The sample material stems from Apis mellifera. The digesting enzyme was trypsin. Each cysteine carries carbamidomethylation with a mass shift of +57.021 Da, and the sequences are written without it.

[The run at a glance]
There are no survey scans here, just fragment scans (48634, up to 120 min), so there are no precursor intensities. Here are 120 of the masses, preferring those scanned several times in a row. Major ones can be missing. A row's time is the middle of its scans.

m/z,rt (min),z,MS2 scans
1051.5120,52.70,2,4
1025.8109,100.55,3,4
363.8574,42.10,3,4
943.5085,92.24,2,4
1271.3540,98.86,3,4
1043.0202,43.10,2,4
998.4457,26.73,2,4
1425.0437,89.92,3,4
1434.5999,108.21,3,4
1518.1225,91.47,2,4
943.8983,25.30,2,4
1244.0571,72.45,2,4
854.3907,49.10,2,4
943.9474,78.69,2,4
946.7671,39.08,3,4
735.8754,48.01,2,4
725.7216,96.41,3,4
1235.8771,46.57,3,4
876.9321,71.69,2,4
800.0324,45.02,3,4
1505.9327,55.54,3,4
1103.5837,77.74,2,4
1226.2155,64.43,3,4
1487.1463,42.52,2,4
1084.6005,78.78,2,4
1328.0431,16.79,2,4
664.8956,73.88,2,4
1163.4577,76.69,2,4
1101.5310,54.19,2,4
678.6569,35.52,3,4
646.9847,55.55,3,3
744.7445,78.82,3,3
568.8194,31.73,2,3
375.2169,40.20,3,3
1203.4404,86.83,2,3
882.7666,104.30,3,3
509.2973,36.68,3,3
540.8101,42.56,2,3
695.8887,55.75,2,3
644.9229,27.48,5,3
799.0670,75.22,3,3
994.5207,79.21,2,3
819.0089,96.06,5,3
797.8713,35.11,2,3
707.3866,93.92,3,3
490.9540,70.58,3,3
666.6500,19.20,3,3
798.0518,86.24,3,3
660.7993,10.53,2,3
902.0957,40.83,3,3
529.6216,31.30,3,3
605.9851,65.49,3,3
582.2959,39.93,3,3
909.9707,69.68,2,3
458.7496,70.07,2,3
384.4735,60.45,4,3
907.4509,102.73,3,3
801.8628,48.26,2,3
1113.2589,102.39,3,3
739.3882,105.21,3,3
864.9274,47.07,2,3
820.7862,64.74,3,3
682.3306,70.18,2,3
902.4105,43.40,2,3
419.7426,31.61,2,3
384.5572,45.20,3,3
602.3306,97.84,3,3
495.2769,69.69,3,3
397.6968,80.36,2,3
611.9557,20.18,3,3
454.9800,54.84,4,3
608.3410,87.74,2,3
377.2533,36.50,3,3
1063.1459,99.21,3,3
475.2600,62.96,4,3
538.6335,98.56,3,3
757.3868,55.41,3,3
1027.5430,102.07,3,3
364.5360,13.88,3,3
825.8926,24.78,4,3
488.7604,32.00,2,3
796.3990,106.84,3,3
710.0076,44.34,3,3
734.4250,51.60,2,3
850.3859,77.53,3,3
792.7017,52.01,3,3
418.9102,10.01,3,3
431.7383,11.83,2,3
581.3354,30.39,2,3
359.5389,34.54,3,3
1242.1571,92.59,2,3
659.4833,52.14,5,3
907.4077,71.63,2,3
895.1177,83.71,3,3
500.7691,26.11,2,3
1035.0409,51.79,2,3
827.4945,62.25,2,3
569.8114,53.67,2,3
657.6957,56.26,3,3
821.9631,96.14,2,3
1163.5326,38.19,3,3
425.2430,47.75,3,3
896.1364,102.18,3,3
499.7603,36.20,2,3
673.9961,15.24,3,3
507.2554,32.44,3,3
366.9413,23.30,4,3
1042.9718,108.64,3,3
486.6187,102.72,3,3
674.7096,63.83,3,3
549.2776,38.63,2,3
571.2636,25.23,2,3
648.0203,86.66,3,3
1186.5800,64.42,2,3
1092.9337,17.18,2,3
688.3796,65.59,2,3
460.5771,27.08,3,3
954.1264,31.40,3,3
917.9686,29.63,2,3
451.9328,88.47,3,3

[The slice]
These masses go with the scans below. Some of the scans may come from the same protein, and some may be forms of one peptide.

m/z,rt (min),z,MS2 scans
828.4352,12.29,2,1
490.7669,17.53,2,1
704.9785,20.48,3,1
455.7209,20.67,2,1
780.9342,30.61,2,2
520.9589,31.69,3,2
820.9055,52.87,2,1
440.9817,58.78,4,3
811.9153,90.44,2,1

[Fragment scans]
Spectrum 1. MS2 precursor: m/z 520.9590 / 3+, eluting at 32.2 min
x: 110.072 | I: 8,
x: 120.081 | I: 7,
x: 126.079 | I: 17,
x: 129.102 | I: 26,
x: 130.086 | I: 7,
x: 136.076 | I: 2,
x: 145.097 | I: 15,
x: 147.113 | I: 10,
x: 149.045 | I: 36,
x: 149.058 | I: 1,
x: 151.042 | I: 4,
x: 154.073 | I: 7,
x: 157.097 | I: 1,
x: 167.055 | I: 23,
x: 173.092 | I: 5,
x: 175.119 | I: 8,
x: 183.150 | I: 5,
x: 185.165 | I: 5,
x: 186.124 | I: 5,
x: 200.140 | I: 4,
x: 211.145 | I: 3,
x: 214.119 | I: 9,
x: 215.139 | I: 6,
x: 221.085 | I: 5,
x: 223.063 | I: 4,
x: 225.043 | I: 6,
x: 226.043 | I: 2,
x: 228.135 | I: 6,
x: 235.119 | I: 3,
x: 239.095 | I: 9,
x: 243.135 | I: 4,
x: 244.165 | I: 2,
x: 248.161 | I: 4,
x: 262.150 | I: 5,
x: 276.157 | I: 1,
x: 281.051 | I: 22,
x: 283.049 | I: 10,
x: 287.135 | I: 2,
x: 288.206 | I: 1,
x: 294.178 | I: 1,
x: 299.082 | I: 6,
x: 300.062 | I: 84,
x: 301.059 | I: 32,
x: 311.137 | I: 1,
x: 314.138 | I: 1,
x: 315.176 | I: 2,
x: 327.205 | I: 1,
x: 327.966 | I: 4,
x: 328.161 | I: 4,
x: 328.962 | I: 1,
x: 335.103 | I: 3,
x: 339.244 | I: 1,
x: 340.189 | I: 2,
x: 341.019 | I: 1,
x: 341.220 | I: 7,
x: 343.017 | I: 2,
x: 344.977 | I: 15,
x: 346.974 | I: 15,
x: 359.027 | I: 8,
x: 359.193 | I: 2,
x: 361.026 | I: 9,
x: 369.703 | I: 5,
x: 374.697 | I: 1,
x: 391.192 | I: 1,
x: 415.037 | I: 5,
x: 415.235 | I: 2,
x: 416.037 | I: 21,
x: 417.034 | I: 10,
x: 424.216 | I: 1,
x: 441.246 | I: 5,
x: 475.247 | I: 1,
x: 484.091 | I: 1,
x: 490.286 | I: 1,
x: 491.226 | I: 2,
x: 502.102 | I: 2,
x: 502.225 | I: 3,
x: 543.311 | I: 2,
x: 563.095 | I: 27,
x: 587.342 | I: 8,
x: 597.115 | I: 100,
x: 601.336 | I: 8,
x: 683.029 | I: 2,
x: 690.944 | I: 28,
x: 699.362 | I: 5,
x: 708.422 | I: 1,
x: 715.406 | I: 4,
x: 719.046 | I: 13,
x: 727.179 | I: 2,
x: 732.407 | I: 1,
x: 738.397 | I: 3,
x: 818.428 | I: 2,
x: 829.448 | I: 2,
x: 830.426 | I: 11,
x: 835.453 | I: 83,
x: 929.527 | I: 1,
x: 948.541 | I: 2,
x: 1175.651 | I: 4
Possible identities:
* TANVNLIPHNAQIR (confidence 0.99)
From: Superoxide dismutase [Cu-Zn] (A0A1B1JID1)
Ion assignments: 110.072 (imm. H); 145.097 (a2); 173.092 (b2); 175.119 (y1); 287.135 (b3); 288.206 (y2); 369.703 (y6^2); 601.336 (y5); 738.397 (y6); 818.428 (y7-17); 835.453 (y7); 948.541 (y8); 1175.651 (y10)

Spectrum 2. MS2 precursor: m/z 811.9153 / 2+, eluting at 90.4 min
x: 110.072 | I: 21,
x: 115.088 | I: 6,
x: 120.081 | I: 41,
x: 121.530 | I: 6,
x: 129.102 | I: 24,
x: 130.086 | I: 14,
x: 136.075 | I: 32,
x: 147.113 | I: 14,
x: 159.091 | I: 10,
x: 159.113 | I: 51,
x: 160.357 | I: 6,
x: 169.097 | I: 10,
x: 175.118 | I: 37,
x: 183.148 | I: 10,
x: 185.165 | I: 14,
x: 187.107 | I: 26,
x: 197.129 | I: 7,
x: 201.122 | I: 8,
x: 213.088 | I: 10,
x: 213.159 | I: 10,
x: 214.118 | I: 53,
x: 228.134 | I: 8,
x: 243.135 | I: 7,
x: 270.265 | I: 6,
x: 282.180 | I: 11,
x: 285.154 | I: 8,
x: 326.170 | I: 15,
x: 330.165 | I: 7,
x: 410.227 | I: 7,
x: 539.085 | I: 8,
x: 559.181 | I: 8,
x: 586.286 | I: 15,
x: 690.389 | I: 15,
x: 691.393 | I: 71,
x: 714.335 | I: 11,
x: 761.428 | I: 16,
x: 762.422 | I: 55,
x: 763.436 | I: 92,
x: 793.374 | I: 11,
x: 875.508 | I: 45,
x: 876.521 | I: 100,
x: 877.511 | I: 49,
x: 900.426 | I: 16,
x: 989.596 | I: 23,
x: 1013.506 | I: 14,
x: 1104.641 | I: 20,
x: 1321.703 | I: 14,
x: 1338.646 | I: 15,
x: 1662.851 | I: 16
Possible identities:
* VNAPDLLWQFYEK (confidence 0.99)
From: Nuclear pore complex protein Nup154 isoform X1 (LOC412721, A0A7M7IN56)
Ion assignments: 120.081 (imm. F); 129.102 (y1-18); 130.086 (y1-17); 136.075 (imm. Y); 147.113 (y1); 159.091 (imm. W); 214.118 (b2); 285.154 (b3); 326.170 (internal-PDL); 586.286 (y4); 714.335 (y5); 900.426 (y6); 1013.506 (y7)

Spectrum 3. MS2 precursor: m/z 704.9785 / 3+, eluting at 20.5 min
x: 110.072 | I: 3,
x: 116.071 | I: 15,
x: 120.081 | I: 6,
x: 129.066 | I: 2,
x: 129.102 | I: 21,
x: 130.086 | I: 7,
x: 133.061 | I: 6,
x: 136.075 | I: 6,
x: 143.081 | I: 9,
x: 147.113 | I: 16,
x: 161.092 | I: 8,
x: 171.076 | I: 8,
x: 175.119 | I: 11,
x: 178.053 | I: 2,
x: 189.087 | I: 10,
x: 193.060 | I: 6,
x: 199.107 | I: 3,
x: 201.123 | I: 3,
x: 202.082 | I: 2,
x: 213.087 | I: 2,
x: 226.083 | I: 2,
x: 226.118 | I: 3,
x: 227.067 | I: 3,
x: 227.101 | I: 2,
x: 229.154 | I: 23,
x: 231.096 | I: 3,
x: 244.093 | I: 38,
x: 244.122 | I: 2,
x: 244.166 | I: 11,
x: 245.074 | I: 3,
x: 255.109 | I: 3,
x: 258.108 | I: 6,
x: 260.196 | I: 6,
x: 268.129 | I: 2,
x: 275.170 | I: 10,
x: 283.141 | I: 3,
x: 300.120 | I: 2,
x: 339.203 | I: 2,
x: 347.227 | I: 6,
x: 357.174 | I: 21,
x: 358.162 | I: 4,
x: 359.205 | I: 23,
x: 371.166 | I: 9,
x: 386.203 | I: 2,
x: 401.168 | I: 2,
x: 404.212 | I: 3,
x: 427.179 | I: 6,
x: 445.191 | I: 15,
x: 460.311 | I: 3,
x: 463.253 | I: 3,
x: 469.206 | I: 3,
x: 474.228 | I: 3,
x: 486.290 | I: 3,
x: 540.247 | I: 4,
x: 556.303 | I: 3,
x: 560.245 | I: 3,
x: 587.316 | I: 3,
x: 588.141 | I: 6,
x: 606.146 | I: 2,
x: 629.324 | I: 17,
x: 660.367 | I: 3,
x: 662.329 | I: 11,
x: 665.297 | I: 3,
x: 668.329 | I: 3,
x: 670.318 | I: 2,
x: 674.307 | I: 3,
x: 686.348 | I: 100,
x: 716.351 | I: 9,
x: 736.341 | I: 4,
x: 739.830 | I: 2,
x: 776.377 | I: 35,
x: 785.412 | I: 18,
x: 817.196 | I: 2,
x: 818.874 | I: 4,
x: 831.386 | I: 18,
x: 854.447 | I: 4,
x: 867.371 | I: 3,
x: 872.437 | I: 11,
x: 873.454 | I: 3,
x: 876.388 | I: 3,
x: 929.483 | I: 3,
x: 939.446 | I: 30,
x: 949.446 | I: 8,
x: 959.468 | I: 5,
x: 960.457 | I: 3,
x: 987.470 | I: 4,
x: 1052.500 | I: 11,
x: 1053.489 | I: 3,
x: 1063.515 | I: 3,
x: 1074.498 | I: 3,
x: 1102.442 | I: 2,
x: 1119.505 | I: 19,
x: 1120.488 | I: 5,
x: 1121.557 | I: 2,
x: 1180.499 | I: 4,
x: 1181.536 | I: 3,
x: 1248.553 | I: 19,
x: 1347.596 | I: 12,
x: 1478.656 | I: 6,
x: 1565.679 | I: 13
Possible identities:
* STSSNASMVECKDELDSPR (confidence 0.99)
From: Uncharacterized protein LOC100577198 isoform X1 (LOC100577198, A0A7M7MQ11)
Ion assignments: 161.092 (a2); 171.076 (b2-18); 175.119 (y1); 189.087 (b2); 258.108 (b3-18); 300.120 (internal-DSP); 358.162 (internal-DEL); 359.205 (y3); 445.191 (internal-ELDS); 474.228 (y4); 587.316 (y5); 665.297 (y11-18^2); 674.307 (y11^2); 716.351 (y6); 739.830 (y12^2); 818.874 (y14^2); 831.386 (y7); 867.371 (y15-17^2); 959.468 (y8); 1119.505 (y9); 1248.553 (y10); 1347.596 (y11); 1478.656 (y12); 1565.679 (y13)

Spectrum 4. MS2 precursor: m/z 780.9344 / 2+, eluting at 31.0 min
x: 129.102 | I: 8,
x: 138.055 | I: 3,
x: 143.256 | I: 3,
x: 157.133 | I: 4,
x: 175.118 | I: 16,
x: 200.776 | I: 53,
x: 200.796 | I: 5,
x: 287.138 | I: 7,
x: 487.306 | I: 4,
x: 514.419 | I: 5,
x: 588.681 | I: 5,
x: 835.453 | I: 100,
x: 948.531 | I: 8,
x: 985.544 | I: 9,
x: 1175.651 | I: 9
Same neutral mass as scan 1, in a different charge state. Shared peaks include scan 1's b3, y1, y7, y8 and y10.
Possible identities:
* TANVNLIPHNAQIR (confidence 0.90)
From: Superoxide dismutase [Cu-Zn] (A0A1B1JID1)
Ion assignments: 175.118 (y1); 287.138 (b3); 487.306 (y4); 835.453 (y7); 948.531 (y8); 1175.651 (y10)

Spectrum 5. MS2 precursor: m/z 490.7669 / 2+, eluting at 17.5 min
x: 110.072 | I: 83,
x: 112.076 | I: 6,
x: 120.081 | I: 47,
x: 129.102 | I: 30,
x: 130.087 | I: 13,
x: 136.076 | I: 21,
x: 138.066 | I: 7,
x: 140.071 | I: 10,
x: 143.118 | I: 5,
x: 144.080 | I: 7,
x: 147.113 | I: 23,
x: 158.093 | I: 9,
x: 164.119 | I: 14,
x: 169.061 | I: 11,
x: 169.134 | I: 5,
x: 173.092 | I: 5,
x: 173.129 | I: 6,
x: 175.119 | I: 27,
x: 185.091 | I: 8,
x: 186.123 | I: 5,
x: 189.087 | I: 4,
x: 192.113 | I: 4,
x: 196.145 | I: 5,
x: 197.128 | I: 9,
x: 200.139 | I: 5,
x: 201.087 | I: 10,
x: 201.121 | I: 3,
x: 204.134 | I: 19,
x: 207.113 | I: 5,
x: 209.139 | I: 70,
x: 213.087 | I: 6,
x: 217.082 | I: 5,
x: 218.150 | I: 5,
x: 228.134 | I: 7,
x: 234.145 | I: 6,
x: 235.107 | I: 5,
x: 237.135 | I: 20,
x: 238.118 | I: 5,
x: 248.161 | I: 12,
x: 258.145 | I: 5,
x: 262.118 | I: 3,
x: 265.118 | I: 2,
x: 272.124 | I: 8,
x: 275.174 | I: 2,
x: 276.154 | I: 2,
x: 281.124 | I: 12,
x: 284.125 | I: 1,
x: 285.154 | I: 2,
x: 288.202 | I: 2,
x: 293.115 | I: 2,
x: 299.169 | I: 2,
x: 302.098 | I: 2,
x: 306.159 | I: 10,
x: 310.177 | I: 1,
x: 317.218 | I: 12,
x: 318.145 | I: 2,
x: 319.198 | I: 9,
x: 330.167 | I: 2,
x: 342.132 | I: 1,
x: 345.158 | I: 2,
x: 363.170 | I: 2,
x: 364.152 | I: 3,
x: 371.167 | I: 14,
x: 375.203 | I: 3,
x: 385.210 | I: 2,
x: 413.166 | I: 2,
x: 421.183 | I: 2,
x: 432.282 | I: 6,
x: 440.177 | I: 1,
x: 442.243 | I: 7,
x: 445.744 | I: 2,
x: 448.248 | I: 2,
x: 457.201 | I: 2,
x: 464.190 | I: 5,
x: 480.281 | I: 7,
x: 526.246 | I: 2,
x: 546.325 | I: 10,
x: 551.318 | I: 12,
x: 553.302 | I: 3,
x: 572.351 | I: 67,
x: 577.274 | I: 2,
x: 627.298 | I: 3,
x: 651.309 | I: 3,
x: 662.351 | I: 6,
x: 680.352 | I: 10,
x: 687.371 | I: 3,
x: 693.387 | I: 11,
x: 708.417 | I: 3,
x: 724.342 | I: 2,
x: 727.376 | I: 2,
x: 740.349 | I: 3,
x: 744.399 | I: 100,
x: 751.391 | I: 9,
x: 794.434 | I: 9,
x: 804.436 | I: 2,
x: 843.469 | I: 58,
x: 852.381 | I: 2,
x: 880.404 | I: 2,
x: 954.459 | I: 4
Possible identities:
* HVGDLGNIR (confidence 0.99)
From: Superoxide dismutase [Cu-Zn] (A0A1B1JID1)
Ion assignments: 110.072 (imm. H); 158.093 (y1-17); 175.119 (y1); 200.139 (internal-NI-28); 209.139 (a2); 228.134 (internal-NI); 237.135 (b2); 272.124 (internal-VGD); 285.154 (internal-LGN); 288.202 (y2); 385.210 (internal-VGDL); 442.243 (y4-17); 572.351 (y5); 727.376 (y7-17); 744.399 (y7); 843.469 (y8)

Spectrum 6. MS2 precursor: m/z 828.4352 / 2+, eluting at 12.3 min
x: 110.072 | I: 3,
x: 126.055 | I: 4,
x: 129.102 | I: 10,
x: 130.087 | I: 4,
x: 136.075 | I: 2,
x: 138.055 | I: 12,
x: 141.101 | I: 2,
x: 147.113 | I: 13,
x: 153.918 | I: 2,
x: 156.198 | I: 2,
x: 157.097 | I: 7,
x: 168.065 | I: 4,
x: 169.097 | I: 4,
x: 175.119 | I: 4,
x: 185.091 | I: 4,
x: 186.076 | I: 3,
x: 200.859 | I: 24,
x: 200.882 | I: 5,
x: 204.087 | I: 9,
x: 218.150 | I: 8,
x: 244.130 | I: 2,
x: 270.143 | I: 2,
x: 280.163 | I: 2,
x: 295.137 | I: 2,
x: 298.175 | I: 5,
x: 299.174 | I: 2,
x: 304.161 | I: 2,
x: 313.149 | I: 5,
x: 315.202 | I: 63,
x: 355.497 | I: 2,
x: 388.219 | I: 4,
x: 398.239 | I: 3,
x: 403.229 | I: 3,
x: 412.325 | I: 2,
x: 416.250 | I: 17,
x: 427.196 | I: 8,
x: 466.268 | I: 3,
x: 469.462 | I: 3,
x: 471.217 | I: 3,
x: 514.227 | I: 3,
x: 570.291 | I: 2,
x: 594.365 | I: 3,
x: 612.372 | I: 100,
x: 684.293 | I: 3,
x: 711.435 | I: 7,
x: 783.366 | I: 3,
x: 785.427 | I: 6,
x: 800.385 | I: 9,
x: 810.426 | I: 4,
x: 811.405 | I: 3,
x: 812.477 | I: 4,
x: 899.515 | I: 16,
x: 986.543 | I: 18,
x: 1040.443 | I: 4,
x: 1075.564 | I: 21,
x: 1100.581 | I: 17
Possible identities:
* VGSPSQNSSTVPVTPAK (confidence 0.99)
From: Nuclear pore complex protein Nup154 isoform X1 (LOC412721, A0A7M7IN56)
Ion assignments: 129.102 (a2); 130.087 (y1-17); 141.101 (internal-PA-28); 147.113 (y1); 157.097 (b2); 169.097 (internal-PA); 185.091 (internal-SP); 218.150 (y2); 244.130 (b3); 270.143 (internal-TPA); 295.137 (internal-PSQ-18); 298.175 (y3-17); 313.149 (internal-PSQ); 315.202 (y3); 398.239 (y4-18); 416.250 (y4); 427.196 (internal-PSQN); 466.268 (internal-PVTPA); 514.227 (internal-PSQNS); 594.365 (y6-18); 612.372 (y6); 711.435 (y7); 812.477 (y8); 899.515 (y9); 986.543 (y10); 1100.581 (y11)

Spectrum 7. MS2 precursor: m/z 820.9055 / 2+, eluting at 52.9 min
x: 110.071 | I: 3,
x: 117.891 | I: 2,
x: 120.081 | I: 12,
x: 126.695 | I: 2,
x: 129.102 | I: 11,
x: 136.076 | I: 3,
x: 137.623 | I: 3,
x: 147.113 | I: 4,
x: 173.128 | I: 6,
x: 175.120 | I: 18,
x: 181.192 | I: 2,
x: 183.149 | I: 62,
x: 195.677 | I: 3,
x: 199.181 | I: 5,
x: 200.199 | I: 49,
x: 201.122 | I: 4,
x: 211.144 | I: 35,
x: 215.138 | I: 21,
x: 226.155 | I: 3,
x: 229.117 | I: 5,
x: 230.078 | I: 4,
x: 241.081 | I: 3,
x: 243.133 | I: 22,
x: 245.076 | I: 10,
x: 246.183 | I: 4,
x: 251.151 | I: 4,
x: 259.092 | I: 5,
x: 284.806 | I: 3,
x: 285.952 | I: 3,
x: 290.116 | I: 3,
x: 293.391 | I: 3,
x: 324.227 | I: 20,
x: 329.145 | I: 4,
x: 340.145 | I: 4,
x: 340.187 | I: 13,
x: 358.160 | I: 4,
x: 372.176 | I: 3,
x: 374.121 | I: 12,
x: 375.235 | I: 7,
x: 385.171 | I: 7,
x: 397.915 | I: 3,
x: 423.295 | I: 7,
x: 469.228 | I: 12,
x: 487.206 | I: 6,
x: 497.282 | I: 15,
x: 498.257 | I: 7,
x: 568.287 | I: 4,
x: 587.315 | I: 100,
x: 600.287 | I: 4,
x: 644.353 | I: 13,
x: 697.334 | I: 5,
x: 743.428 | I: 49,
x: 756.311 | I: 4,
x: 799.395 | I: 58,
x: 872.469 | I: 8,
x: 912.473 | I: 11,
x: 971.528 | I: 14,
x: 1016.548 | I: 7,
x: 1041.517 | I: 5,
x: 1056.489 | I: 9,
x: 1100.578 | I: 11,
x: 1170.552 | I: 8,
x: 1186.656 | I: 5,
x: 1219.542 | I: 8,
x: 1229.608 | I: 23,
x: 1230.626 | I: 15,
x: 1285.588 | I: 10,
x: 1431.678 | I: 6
Possible identities:
* ELIDEELPDPDTVR (confidence 0.98)
From: Uncharacterized protein LOC100577198 isoform X1 (LOC100577198, A0A7M7MQ11)
Ion assignments: 175.120 (y1); 215.138 (a2); 243.133 (b2); 340.187 (internal-ELP); 358.160 (internal-IDE); 372.176 (internal-EEL); 374.121 (internal-DEE); 375.235 (y3); 469.228 (internal-EELP); 487.206 (internal-IDEE); 587.315 (y5); 600.287 (b5); 799.395 (y7); 912.473 (y8); 1041.517 (y9); 1170.552 (y10); 1285.588 (y11)

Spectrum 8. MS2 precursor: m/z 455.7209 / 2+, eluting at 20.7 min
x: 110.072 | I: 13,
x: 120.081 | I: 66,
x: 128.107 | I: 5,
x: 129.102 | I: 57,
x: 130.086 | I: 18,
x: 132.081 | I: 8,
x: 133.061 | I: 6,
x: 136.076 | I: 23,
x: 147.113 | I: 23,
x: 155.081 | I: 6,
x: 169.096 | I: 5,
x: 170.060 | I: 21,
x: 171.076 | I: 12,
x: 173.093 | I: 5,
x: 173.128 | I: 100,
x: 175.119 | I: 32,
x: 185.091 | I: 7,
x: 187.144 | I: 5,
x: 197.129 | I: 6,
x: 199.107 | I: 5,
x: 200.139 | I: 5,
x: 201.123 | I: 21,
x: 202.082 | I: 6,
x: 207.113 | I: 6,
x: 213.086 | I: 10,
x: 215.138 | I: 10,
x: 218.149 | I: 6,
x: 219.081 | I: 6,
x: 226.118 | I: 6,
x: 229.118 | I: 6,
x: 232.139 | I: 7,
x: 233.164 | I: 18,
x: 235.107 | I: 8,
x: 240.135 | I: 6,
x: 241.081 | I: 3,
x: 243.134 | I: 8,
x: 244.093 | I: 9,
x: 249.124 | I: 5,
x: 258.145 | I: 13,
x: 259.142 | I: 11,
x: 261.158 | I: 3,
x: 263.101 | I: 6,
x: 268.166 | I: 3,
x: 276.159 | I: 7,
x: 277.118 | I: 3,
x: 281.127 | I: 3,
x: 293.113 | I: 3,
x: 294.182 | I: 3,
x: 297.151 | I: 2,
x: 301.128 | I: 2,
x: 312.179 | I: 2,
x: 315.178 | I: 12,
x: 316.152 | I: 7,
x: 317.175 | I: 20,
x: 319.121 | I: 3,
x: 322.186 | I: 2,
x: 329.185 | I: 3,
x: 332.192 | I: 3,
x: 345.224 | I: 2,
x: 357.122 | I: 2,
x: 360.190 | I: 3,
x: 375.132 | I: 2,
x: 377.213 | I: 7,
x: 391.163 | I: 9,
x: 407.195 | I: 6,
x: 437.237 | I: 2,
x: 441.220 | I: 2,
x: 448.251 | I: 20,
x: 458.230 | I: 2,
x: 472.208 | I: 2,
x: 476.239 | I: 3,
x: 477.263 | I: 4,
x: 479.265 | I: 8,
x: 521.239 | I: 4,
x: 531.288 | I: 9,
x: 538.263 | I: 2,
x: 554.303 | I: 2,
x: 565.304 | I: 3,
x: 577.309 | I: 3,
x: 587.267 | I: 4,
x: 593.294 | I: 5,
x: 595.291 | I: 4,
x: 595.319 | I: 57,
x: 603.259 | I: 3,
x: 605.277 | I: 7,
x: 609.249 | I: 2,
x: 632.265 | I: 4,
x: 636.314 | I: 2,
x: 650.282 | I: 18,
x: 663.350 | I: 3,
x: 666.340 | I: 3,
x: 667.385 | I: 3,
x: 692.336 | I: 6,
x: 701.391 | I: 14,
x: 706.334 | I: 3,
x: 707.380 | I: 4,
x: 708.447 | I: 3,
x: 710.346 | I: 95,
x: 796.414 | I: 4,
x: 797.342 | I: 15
Possible identities:
* LFENMEK (confidence 0.99)
From: Uncharacterized protein LOC100577198 isoform X1 (LOC100577198, A0A7M7MQ11)
Ion assignments: 120.081 (imm. F); 129.102 (y1-18); 130.086 (y1-17); 147.113 (y1); 233.164 (a2); 258.145 (y2-18); 261.158 (b2); 276.159 (y2); 407.195 (y3); 521.239 (y4); 632.265 (y5-18); 650.282 (y5); 797.342 (y6)

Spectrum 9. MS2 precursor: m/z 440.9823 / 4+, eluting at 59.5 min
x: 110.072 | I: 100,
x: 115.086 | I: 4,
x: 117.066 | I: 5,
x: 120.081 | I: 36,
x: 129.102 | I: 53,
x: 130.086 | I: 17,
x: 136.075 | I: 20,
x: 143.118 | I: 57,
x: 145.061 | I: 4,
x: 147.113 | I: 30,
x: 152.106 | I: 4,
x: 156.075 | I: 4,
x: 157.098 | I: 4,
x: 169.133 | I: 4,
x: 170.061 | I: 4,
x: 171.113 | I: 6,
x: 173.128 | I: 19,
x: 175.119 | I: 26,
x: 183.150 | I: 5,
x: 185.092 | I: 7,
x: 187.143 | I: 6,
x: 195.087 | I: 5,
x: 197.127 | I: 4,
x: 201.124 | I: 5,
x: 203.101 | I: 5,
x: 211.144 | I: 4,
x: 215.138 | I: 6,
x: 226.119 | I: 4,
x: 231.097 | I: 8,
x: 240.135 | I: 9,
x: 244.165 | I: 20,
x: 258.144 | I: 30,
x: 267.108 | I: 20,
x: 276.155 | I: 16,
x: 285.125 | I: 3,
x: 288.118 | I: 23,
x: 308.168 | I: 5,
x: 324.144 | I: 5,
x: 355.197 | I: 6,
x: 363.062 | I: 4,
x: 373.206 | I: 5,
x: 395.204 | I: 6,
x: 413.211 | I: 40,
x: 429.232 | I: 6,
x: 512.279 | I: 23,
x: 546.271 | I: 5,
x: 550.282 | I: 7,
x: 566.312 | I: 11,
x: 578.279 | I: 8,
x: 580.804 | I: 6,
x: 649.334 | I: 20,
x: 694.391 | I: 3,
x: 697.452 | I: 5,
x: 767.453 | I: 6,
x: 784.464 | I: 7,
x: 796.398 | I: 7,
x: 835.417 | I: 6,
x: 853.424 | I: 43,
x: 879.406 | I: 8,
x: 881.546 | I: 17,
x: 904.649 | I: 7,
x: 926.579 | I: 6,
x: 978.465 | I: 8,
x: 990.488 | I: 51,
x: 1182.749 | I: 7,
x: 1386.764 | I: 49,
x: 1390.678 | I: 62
Possible identities:
* ISGLTEGLHGFHVHEK (confidence 0.99)
From: Superoxide dismutase [Cu-Zn] (A0A1B1JID1)
Ion assignments: 110.072 (imm. H); 117.066 (internal-SG-28); 120.081 (imm. F); 129.102 (y1-18); 130.086 (y1-17); 143.118 (internal-GL-28); 145.061 (internal-SG); 147.113 (y1); 171.113 (internal-GL); 173.128 (a2); 187.143 (internal-LT-28); 195.087 (internal-HG); 197.127 (internal-LT-18); 201.124 (b2); 203.101 (internal-TE-28); 215.138 (internal-LT); 231.097 (internal-TE); 240.135 (b3-18); 258.144 (b3); 267.108 (internal-HE); 276.155 (y2); 288.118 (internal-TEG); 308.168 (internal-GLH); 395.204 (y3-18); 413.211 (y3); 512.279 (y4); 580.804 (y10^2); 649.334 (y5); 796.398 (y6); 835.417 (y7-18); 853.424 (y7); 990.488 (y8); 1390.678 (y12)

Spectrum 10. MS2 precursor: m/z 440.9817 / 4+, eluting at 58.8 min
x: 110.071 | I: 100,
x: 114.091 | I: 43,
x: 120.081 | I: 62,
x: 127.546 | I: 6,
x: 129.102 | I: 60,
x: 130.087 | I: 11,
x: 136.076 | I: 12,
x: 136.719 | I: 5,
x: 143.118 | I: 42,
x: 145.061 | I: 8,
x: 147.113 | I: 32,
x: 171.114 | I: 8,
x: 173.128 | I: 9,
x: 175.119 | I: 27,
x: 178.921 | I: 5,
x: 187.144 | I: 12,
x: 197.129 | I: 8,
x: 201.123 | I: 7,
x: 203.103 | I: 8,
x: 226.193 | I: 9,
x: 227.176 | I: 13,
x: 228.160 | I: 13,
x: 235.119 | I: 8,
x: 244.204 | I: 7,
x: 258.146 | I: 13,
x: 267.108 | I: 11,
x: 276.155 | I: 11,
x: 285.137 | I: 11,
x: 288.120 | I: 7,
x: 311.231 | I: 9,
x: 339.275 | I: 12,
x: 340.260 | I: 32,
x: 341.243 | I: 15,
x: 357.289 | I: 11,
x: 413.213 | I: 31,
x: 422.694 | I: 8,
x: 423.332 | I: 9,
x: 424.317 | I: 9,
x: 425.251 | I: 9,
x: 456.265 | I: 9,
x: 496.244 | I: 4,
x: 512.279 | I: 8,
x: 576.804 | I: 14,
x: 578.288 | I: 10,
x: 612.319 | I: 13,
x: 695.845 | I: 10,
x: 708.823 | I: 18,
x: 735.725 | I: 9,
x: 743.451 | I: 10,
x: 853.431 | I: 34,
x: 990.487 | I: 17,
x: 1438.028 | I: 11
The same precursor as scan 9. Shared peaks include scan 9's b2, b3, y1, y2, y3, y4, y7 and y8.
Possible identities:
* ISGLTEGLHGFHVHEK (confidence 0.99)
From: Superoxide dismutase [Cu-Zn] (A0A1B1JID1)
Ion assignments: 110.071 (imm. H); 120.081 (imm. F); 129.102 (y1-18); 130.087 (y1-17); 147.113 (y1); 173.128 (a2); 201.123 (b2); 258.146 (b3); 276.155 (y2); 288.120 (internal-TEG); 413.213 (y3); 512.279 (y4); 695.845 (y12^2); 853.431 (y7); 990.487 (y8)

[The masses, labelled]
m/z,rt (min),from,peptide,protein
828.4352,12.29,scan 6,VGSPSQNSSTVPVTPAK,Nuclear pore complex protein Nup154 isoform X1 (A0A7M7IN56)
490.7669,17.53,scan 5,HVGDLGNIR,Superoxide dismutase [Cu-Zn] (A0A1B1JID1)
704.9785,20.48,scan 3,STSSNASMVECKDELDSPR,Uncharacterized protein LOC100577198 isoform X1 (A0A7M7MQ11)
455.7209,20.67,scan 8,LFENMEK,Uncharacterized protein LOC100577198 isoform X1 (A0A7M7MQ11)
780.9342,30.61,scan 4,TANVNLIPHNAQIR,Superoxide dismutase [Cu-Zn] (A0A1B1JID1)
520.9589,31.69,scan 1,TANVNLIPHNAQIR,Superoxide dismutase [Cu-Zn] (A0A1B1JID1)
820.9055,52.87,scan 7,ELIDEELPDPDTVR,Uncharacterized protein LOC100577198 isoform X1 (A0A7M7MQ11)
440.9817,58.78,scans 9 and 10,ISGLTEGLHGFHVHEK,Superoxide dismutase [Cu-Zn] (A0A1B1JID1)
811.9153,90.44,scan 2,VNAPDLLWQFYEK,Nuclear pore complex protein Nup154 isoform X1 (A0A7M7IN56)

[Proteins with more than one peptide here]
- Scans 1, 4, 5, 9 and 10: 3 peptides of Superoxide dismutase [Cu-Zn] (A0A1B1JID1). These scans cover residues 25-38, 60-75 and 105-113 of its 177 residues.
- Scans 2 and 6: 2 peptides of Nuclear pore complex protein Nup154 isoform X1 (LOC412721, A0A7M7IN56). These scans cover residues 918-934 and 984-996 of its 1291 residues.
- Scans 3, 7 and 8: 3 peptides of Uncharacterized protein LOC100577198 isoform X1 (LOC100577198, A0A7M7MQ11). These scans cover residues 731-744 and 810-835 of its 1142 residues.